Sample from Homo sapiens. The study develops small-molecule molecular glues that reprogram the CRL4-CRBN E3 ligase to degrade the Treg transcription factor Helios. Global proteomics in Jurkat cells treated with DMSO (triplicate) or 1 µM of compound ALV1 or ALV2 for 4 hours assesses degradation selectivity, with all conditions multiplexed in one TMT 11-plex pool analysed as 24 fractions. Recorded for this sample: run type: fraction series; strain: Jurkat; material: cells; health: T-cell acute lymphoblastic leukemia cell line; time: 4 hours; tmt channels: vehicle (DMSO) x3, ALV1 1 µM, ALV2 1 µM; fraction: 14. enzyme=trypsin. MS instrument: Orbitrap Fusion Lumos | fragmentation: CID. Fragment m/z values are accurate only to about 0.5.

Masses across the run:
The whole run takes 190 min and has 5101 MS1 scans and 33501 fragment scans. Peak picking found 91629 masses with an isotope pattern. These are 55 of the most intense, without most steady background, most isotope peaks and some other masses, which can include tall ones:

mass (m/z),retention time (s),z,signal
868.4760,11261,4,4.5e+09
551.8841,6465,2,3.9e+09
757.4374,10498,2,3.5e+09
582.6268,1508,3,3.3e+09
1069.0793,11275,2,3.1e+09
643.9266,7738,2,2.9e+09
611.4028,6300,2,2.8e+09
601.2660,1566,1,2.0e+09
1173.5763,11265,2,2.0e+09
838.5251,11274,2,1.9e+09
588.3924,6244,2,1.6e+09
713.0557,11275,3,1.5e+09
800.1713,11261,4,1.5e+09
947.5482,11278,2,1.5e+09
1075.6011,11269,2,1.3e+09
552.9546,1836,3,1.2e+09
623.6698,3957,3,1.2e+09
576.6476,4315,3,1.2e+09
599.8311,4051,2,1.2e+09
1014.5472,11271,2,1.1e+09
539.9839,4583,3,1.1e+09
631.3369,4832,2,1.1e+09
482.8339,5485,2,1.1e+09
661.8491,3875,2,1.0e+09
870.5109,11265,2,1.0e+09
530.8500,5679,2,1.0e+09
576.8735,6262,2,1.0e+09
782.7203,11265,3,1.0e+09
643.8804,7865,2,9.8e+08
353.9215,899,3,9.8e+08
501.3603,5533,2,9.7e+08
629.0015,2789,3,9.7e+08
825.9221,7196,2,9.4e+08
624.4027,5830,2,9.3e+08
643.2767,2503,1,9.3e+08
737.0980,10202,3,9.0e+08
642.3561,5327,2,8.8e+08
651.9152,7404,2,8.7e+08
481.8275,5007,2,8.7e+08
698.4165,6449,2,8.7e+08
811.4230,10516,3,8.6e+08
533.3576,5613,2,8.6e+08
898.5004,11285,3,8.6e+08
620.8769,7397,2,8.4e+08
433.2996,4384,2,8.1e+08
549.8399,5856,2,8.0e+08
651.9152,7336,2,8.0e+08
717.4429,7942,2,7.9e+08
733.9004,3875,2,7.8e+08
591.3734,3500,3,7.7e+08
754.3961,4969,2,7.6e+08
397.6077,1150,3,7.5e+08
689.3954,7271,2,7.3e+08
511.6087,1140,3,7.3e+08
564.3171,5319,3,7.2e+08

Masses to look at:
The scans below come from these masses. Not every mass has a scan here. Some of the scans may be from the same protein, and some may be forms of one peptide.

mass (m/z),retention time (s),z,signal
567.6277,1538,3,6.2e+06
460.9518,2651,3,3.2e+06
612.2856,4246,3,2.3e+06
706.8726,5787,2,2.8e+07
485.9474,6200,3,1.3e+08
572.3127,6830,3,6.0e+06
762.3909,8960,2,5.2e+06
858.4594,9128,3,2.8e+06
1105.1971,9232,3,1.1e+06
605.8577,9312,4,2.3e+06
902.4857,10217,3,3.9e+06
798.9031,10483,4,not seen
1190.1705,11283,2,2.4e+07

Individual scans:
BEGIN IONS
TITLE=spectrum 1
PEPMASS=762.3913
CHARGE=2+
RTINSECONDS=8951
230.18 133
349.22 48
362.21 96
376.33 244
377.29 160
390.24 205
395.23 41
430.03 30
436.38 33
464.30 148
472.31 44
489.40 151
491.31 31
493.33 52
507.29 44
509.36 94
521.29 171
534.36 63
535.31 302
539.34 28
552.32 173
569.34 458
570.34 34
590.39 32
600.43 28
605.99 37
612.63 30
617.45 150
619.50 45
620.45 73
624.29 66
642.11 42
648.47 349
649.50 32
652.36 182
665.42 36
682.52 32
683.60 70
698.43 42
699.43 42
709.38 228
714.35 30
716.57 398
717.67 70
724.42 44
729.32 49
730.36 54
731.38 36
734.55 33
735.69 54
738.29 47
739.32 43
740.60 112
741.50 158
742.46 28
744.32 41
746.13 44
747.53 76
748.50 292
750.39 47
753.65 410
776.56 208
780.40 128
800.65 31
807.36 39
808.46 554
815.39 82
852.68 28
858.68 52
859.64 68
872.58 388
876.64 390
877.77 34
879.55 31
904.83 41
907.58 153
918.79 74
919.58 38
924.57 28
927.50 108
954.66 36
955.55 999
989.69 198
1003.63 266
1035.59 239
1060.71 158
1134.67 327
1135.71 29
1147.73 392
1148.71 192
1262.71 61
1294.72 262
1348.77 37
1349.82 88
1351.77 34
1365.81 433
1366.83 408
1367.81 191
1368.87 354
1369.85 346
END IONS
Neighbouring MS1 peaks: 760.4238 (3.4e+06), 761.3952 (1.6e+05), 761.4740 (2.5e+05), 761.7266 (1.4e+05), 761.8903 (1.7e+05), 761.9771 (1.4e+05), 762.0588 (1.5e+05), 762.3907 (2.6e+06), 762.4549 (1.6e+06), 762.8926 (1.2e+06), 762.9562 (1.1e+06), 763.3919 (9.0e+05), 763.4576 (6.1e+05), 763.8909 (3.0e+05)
Match: [+229.1629]-C[+57.0215]MMGVFPPISR
ID confidence: very high, 99%
From: Nuclear pore complex protein Nup155 (NUP155, O75694)
Fragment annotation: 362.21 a_1, 390.24 b_1, 472.31 y_4, 493.33 a_2, 521.29 b_2, 552.32 y_5-17, 569.34 y_5, 570.34 y_5 13C, 624.29 a_3, 652.36 b_3, 698.43 y_6-18, 699.43 y_6-17, 709.38 b_4, 716.57 y_6, 717.67 y_6 13C, 753.65 parent-18^2, 808.46 b_5, 872.58 y_8, 927.50 a_6, 955.55 b_6, 1003.63 y_9, 1134.67 y_10, 1135.71 y_10 13C, 1262.71 b_9, 1349.82 b_10

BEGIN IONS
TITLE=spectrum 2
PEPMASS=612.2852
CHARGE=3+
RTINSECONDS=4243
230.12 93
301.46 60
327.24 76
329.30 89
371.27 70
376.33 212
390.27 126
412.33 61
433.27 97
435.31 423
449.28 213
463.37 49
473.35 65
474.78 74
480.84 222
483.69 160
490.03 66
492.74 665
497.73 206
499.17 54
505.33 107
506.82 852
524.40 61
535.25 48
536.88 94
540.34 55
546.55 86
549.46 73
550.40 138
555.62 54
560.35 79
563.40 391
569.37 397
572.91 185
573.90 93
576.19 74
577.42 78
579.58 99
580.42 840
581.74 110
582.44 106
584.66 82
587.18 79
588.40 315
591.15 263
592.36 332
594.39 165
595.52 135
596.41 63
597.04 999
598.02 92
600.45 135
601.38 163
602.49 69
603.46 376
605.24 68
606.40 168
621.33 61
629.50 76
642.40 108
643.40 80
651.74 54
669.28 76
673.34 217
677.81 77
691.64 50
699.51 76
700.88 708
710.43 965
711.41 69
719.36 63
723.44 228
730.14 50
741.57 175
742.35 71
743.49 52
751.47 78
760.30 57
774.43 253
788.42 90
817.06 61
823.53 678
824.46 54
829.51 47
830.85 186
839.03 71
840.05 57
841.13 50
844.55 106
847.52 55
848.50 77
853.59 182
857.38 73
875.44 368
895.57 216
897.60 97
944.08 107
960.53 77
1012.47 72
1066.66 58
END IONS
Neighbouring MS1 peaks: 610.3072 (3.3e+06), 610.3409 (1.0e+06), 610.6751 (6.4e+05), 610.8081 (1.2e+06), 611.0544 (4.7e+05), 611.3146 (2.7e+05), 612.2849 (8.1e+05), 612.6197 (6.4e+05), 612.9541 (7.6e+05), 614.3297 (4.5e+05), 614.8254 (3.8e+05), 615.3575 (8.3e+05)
Match: [+229.1629]-C[+57.0215]PGESS[+27.9949]HIC[+57.0215]DFIR
ID confidence: moderate, 65%
Could also be: [+229.1629]-C[+57.0215]PGES[+27.9949]SHIC[+57.0215]DFIR (very low, 25%)
The peaks do not settle the modification site.
From: Palmitoyl-protein thioesterase 1 (PPT1, P50897)
Fragment annotation (top candidate): 390.27 b_1, 412.33 y_6^2, 435.31 y_3, 480.84 y_7^2, 497.73 b_7-18^2, 506.82 b_7^2, 550.40 y_4, 563.40 b_8^2, 581.74 y_9^2, 606.40 parent-18^3, 673.34 b_4, 700.88 b_10^2, 710.43 y_5, 711.41 y_5 13C, 723.44 y_12^2, 774.43 b_11^2, 823.53 y_6, 824.46 y_6 13C, 830.85 b_12^2, 857.38 b_6-18, 875.44 b_6, 960.53 y_7, 1012.47 b_7

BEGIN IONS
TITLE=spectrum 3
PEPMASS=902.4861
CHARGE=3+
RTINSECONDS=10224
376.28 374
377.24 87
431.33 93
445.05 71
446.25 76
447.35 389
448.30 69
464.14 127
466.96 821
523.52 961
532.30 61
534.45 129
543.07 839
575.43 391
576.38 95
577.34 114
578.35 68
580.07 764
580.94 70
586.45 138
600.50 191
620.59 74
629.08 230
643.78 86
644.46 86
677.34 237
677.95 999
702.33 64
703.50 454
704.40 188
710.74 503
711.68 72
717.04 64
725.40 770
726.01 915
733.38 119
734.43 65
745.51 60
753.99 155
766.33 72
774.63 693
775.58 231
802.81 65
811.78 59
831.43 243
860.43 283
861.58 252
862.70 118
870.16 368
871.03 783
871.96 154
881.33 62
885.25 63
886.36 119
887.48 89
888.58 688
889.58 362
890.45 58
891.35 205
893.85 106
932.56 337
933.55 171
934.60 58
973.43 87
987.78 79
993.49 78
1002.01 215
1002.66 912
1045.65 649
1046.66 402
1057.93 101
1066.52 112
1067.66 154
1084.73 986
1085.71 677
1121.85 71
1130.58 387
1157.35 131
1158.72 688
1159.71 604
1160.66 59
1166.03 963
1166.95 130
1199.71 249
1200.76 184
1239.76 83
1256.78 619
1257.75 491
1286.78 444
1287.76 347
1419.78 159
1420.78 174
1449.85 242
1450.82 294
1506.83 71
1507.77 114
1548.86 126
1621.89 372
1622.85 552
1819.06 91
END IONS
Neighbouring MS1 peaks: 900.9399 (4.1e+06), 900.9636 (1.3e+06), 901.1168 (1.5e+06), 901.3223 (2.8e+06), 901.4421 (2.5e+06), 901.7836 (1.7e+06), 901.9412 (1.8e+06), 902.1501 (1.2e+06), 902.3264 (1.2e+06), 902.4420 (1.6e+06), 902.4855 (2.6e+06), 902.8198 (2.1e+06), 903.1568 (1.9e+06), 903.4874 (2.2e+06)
Match: [+229.1629]-NNQFQALLQYGDPVNAQQAK[+229.1629]
ID confidence: very high, 99%
From: Polypyrimidine tract-binding protein 2 (PTBP2, Q9UKA9)
Fragment annotation: 376.28 y_1, 377.24 y_1 13C, 431.33 b_5^2, 445.05 y_6^2, 447.35 y_2, 448.30 y_2 13C, 543.07 y_8^2, 575.43 y_3, 576.38 y_3 13C, 586.45 b_3, 600.50 y_9^2, 629.08 y_10^2, 703.50 y_4, 704.40 y_4 13C, 710.74 y_11^2, 725.40 b_10^2, 733.38 b_4, 734.43 b_4 13C, 753.99 b_11^2, 774.63 y_5 or y_12^2, 811.78 b_12^2, 831.43 y_13^2, 860.43 b_13^2, 888.58 y_6, 889.58 y_6 13C, 932.56 b_6, 933.55 b_6 13C, 987.78 y_7, 1002.01 b_16^2, 1045.65 b_7, 1046.66 b_7 13C, 1067.66 y_8-17, 1084.73 y_8, 1085.71 y_8 13C, 1158.72 b_8, 1159.71 b_8 13C, 1166.03 b_19^2, 1199.71 y_9, 1200.76 y_9 13C, 1239.76 y_10-17, 1256.78 y_10, 1257.75 y_10 13C, 1286.78 b_9, 1287.76 b_9 13C, 1419.78 y_11, 1420.78 y_11 13C, 1449.85 b_10, 1506.83 b_11, 1621.89 b_12

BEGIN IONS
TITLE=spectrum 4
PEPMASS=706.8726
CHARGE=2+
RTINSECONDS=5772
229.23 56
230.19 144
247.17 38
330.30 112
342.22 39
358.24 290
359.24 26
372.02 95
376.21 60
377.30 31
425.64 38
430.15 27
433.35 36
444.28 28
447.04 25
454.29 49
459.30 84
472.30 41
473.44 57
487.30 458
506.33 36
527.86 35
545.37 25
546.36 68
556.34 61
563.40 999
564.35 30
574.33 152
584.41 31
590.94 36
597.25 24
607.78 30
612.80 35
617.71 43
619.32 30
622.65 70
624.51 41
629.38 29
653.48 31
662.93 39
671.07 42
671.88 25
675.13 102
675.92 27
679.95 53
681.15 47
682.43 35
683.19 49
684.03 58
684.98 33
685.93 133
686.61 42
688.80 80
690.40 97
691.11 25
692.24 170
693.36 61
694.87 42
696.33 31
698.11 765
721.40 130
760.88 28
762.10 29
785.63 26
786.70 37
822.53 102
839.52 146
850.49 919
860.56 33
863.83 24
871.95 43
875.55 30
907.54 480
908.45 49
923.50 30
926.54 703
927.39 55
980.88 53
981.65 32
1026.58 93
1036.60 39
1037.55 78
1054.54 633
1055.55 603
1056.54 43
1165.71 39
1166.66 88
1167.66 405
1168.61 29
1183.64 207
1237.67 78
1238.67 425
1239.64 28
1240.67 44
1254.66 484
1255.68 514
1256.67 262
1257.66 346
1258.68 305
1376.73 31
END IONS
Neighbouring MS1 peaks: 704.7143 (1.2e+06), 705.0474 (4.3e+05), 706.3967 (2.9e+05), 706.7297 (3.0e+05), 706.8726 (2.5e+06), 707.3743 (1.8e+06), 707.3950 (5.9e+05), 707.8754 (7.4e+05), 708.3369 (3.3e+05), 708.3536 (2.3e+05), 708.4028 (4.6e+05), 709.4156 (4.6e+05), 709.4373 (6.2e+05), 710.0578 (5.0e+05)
Match: [+229.1629]-QESFEGFIAR
ID confidence: very high, 99%
From: Centrosomal protein of 78 kDa (CEP78, Q5JTW2)
Fragment annotation: 229.23 y_2-17, 330.30 a_1, 342.22 y_3-17, 358.24 b_1, 359.24 y_3, 459.30 a_2, 487.30 b_2, 506.33 y_4, 545.37 y_5-18, 556.34 b_3-18, 563.40 y_5, 564.35 y_5 13C, 574.33 b_3, 692.24 y_6, 698.11 parent-18^2, 721.40 b_4, 822.53 y_7-17 or a_5, 839.52 y_7, 850.49 b_5, 907.54 b_6, 926.54 y_8, 927.39 y_8 13C, 1026.58 a_7, 1036.60 b_7-18, 1054.54 b_7, 1055.55 y_9, 1056.54 y_9 13C, 1167.66 b_8, 1168.61 b_8 13C, 1238.67 b_9, 1239.64 b_9 13C

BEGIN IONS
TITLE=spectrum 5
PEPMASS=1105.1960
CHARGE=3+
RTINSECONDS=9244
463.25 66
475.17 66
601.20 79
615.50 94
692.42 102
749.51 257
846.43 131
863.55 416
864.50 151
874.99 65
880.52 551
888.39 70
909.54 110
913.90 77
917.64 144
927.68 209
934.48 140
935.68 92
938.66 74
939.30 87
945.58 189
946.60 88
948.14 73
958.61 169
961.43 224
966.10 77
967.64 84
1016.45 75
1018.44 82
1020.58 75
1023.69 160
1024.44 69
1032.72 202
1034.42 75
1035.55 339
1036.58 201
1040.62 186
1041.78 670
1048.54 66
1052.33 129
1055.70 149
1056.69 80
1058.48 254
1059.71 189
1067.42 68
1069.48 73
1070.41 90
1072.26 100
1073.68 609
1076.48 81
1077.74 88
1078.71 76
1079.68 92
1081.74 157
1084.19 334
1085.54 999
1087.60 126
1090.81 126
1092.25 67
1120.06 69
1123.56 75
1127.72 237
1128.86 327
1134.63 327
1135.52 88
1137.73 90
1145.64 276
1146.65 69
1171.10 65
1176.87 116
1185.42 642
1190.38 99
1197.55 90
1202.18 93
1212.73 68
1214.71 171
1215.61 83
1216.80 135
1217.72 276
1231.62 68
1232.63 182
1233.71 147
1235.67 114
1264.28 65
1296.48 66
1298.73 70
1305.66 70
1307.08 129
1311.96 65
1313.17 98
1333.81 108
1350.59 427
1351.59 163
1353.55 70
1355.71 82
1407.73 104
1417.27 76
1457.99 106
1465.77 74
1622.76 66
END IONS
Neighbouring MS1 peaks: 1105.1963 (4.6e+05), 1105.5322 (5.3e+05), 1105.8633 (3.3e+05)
Match: GSDELLSGSVLSSPNSNMSSMVVTANGNDSK[+229.1629]
ID confidence: very high, 99%
From: Polypyrimidine tract-binding protein 2 (PTBP2, Q9UKA9)
Fragment annotation: 463.25 y_2, 692.42 y_4, 749.51 y_5, 846.43 b_9, 863.55 y_6, 864.50 y_6 13C, 888.39 b_18^2, 934.48 y_7, 945.58 b_10, 946.60 b_10 13C, 1035.55 y_8, 1036.58 y_8 13C, 1040.62 b_11-18, 1041.78 y_18^2, 1058.48 b_11, 1081.74 b_22-18^2, 1090.81 b_22^2, 1128.86 y_20^2, 1134.63 y_9, 1135.52 y_9 13C, 1145.64 b_12, 1146.65 b_12 13C, 1185.42 y_21^2, 1214.71 b_13-18, 1215.61 b_13-18 13C, 1232.63 b_13, 1233.71 y_10, 1350.59 y_25^2, 1417.27 b_29-18^2

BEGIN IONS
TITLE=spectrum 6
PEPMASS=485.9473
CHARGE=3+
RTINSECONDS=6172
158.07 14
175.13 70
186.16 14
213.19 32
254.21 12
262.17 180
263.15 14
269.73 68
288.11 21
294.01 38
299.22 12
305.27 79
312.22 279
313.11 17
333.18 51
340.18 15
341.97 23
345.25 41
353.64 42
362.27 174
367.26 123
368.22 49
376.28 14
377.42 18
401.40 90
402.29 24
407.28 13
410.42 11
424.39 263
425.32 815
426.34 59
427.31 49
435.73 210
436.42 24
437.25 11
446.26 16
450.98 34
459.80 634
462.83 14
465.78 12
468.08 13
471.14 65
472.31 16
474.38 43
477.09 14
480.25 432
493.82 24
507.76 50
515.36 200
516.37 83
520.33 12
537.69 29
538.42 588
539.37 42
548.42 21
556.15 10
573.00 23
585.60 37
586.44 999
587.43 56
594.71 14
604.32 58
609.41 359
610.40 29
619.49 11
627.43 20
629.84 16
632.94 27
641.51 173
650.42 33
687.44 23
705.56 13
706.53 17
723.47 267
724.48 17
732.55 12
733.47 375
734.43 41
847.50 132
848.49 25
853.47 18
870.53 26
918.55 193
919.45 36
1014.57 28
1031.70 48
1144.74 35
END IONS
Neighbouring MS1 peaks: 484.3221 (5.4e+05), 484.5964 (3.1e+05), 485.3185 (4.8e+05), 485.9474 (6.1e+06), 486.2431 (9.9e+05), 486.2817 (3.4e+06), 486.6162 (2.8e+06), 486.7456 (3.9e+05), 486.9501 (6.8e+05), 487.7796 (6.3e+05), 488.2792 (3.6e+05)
Match: [+229.1629]-DGLAFNALIHR
ID confidence: very high, 99%
From: Alpha-actinin-4 (ACTN4, O43707) (or a close relative)
Fragment annotation: 175.13 y_1, 213.19 y_3^2, 269.73 y_4^2, 305.27 y_5^2, 312.22 y_2, 345.25 b_1, 362.27 y_6^2, 367.26 b_5^2, 424.39 b_6^2, 425.32 y_3, 426.34 y_3 13C, 435.73 y_7^2, 459.80 b_7^2, 480.25 parent-18^3, 515.36 b_3, 538.42 y_4, 539.37 y_4 13C, 573.00 b_9^2, 586.44 b_4, 587.43 b_4 13C, 609.41 y_5, 610.40 y_5 13C, 641.51 b_10^2, 723.47 y_6, 724.48 y_6 13C, 733.47 b_5, 734.43 b_5 13C, 847.50 b_6, 848.49 b_6 13C, 870.53 y_7, 918.55 b_7, 919.45 b_7 13C, 1014.57 b_8-17, 1031.70 b_8, 1144.74 b_9

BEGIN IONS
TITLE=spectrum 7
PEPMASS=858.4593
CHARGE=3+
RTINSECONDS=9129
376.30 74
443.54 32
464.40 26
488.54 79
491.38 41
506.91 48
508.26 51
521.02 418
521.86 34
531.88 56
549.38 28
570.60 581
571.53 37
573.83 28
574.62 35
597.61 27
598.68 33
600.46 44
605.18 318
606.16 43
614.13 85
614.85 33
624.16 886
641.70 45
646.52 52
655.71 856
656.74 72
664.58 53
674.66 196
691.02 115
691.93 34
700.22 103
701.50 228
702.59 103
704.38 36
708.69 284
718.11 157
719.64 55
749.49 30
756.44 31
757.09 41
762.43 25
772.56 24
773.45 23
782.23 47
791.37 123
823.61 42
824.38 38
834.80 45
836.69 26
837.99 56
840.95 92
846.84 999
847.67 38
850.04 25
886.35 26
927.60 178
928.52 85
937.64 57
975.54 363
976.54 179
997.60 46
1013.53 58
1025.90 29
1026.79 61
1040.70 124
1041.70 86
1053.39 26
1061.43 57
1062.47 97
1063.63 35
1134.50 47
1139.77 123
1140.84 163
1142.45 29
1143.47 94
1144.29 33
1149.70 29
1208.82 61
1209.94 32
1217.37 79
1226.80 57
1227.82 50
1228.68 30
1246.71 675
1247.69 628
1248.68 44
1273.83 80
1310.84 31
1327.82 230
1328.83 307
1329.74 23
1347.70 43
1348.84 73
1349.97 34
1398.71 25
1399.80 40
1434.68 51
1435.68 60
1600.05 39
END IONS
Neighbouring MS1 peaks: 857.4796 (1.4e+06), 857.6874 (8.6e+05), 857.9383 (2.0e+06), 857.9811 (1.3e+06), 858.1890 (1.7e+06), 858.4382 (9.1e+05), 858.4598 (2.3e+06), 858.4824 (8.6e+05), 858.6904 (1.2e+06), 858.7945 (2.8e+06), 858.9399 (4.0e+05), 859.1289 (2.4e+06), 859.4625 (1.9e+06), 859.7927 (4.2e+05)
Match: [+229.1629]-LGSLTPEIVSTPSSPEEEDK[+229.1629]
ID confidence: very high, 99%
From: UBX domain-containing protein 2B (UBXN2B, Q14CS0)
Fragment annotation: 376.30 y_1, 491.38 y_2, 521.02 b_8^2, 570.60 b_9^2, 600.46 b_4, 605.18 b_10-18^2, 614.13 b_10^2, 624.16 y_9^2, 655.71 b_11-18^2, 664.58 b_11^2, 674.66 y_10^2, 701.50 b_5, 702.59 b_5 13C, 718.11 y_11^2, 749.49 y_4, 756.44 b_13^2, 927.60 b_7, 928.52 b_7 13C, 975.54 y_6, 976.54 y_6 13C, 1040.70 b_8, 1041.70 b_8 13C, 1062.47 y_7, 1063.63 y_7 13C, 1139.77 b_9, 1149.70 y_8, 1226.80 b_10, 1227.82 b_10 13C, 1246.71 y_9, 1247.69 y_9 13C, 1327.82 b_11, 1347.70 y_10, 1434.68 y_11

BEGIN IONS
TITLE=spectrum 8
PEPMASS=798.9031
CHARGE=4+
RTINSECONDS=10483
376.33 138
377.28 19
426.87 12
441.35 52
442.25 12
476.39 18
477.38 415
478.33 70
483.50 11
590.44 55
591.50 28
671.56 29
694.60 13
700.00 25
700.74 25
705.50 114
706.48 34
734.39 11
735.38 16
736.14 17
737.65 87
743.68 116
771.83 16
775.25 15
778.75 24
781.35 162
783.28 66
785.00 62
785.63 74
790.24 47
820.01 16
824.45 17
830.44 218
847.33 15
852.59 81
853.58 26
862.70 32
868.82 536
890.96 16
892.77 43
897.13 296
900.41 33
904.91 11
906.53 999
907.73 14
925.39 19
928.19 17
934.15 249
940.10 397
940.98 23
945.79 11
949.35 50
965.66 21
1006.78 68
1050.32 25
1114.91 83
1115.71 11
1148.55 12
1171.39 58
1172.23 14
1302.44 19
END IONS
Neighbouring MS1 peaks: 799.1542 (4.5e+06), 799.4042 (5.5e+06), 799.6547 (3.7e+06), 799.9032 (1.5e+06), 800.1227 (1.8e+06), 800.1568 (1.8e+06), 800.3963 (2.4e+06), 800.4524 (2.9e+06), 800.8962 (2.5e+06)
Match: [+229.1629]-QYSHHSSVQDAVSQLDSELM[+15.9949]DITK[+229.1629]
ID confidence: very high, 99%
From: Nuclear pore complex protein Nup155 (NUP155, O75694)
Fragment annotation: 376.33 y_1, 377.28 y_1 13C, 477.38 y_2, 478.33 y_2 13C, 590.44 y_3, 700.00 b_10^2, 705.50 y_4, 706.48 y_4 13C, 743.68 b_18^3, 781.35 b_19^3, 785.00 b_12^2, 830.44 b_20^3, 852.59 y_5, 868.82 b_21^3, 892.77 b_14^2, 906.53 b_22^3, 934.15 b_23-18^3 or b_23-17^3, 940.10 b_23^3 or b_15-18^2, 965.66 y_6, 1006.78 b_16^2, 1050.32 b_17^2, 1114.91 b_18^2, 1171.39 b_19^2

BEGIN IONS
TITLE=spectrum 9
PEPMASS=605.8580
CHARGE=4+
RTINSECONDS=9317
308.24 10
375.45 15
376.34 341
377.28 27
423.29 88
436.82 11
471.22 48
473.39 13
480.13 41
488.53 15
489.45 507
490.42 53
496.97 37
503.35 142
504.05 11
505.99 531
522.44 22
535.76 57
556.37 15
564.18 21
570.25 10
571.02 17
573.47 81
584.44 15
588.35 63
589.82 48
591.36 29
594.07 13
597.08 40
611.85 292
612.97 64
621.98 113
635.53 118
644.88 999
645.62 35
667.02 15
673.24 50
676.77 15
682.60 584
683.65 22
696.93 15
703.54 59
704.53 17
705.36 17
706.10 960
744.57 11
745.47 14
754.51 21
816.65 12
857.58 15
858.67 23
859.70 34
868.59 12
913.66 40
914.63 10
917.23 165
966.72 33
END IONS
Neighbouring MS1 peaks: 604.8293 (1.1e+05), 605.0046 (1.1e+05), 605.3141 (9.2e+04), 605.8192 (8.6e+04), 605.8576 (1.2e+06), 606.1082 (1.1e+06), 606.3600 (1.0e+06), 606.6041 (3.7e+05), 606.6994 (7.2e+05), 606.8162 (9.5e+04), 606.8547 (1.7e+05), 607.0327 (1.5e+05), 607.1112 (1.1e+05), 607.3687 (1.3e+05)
Match: [+229.1629]-VPGHHN[+0.9840]GVTIPAPPLDVLK[+229.1629]
ID confidence: high, 90%
From: Isoform 2 of Bromodomain-containing protein 1 (BRD1, O95696-2) (or a close relative)
Fragment annotation: 376.34 y_1, 377.28 y_1 13C, 489.45 y_2, 490.42 y_2 13C, 503.35 b_13^3, 505.99 y_7^2, 573.47 b_15^3, 588.35 y_3, 611.85 b_16^3, 621.98 b_10^2, 644.88 b_17^3, 682.60 b_18^3, 703.54 y_4, 704.53 y_4 13C, 706.10 b_12^2, 754.51 b_13^2, 859.70 b_15^2, 913.66 y_6, 914.63 y_6 13C, 917.23 b_16^2, 966.72 b_17^2

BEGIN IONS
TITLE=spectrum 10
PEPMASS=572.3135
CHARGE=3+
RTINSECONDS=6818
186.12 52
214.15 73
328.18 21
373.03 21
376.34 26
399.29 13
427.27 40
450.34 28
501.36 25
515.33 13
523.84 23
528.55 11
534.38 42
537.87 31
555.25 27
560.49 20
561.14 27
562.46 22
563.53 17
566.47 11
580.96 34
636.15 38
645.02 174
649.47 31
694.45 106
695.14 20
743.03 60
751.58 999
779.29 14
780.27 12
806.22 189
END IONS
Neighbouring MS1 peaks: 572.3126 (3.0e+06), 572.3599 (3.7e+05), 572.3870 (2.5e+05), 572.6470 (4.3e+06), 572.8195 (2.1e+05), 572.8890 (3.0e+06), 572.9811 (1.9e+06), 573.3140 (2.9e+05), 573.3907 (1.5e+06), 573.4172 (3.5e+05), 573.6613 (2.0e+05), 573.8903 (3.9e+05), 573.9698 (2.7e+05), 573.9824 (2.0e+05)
Match: NVNVQNFHISWK[+229.1629]
ID confidence: very high, 99%
From: Alpha-actinin-4 (ACTN4, O43707)
Fragment annotation: 186.12 a_2, 214.15 b_2, 328.18 b_3, 376.34 y_1, 427.27 b_4, 450.34 y_5^2, 523.84 y_6^2, 555.25 b_5, 562.46 y_2, 580.96 y_7^2, 645.02 y_8^2, 649.47 y_3, 694.45 y_9^2, 751.58 y_10^2

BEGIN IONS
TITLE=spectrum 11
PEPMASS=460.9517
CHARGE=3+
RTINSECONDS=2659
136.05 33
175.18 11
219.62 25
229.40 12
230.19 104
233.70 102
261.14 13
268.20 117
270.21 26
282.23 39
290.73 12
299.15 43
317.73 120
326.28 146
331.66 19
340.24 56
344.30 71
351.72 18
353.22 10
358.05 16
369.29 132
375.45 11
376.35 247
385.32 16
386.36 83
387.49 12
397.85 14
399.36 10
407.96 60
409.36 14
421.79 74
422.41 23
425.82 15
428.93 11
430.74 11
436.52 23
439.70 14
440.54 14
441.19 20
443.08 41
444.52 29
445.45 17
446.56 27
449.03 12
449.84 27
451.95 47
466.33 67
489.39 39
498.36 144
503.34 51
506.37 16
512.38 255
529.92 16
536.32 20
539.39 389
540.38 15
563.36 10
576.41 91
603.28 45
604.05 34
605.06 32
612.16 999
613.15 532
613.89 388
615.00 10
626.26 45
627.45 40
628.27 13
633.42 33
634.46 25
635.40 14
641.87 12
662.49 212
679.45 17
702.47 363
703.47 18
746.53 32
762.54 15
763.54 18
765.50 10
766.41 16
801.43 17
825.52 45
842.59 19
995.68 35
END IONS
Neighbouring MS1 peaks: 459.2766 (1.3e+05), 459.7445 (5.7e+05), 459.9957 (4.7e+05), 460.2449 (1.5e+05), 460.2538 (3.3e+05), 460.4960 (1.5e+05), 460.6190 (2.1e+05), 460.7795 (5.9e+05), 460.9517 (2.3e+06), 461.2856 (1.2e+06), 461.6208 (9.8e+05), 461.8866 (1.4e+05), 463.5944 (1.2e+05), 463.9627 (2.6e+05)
Match: [+229.1629]-RPPVYYK[+229.1629]
ID confidence: very high, 99%
From: Isoform 2 of Bromodomain-containing protein 1 (BRD1, O95696-2) (or a close relative)
Fragment annotation: 136.05 imm. Y, 270.21 y_2^2, 340.24 b_4^2, 376.35 y_1, 386.36 b_1, 387.49 b_1 13C, 421.79 b_5^2, 449.84 y_5^2, 466.33 b_2-17, 498.36 y_6^2, 503.34 b_6^2, 539.39 y_2, 540.38 y_2 13C, 662.49 b_4-17, 702.47 y_3, 703.47 y_3 13C, 825.52 b_5-17, 995.68 y_6

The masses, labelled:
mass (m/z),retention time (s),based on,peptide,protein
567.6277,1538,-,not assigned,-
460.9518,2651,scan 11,[+229.1629]-RPPVYYK[+229.1629],BRD1 (or a close relative)
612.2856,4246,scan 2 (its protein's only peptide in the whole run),[+229.1629]-C[+57.0215]PGESS[+27.9949]HIC[+57.0215]DFIR (site uncertain),PPT1 (rests on one peptide)
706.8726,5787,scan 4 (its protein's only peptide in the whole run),[+229.1629]-QESFEGFIAR,CEP78 (rests on one peptide)
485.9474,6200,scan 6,[+229.1629]-DGLAFNALIHR,ACTN4 (or a close relative)
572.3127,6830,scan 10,NVNVQNFHISWK[+229.1629],ACTN4
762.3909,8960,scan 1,[+229.1629]-C[+57.0215]MMGVFPPISR,NUP155
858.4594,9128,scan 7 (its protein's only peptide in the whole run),[+229.1629]-LGSLTPEIVSTPSSPEEEDK[+229.1629],UBXN2B (rests on one peptide)
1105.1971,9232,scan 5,GSDELLSGSVLSSPNSNMSSMVVTANGNDSK[+229.1629],PTBP2
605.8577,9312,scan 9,[+229.1629]-VPGHHN[+0.9840]GVTIPAPPLDVLK[+229.1629],BRD1 (or a close relative)
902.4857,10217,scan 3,[+229.1629]-NNQFQALLQYGDPVNAQQAK[+229.1629],PTBP2
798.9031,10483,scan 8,[+229.1629]-QYSHHSSVQDAVSQLDSELM[+15.9949]DITK[+229.1629],NUP155
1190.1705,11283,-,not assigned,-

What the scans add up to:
- Scans 1 and 8: 2 peptides of Nuclear pore complex protein Nup155 (NUP155, O75694). These scans cover residues 104-114 and 1164-1187 of its 1391 residues.
- Scans 3 and 5: 2 peptides of Polypyrimidine tract-binding protein 2 (PTBP2, Q9UKA9). These scans cover residues 15-45 and 216-235 of its 531 residues.
- Scans 6 and 10: 2 peptides of Alpha-actinin-4 (ACTN4, O43707). These scans cover residues 182-204 of its 911 residues. 1 of the peptides could also come from a close relative.
- Scans 9 and 11: 2 peptides of Isoform 2 of Bromodomain-containing protein 1 (BRD1, O95696-2). These scans cover residues 135-141 and 1086-1104 of its 1189 residues. Each could also come from a close relative.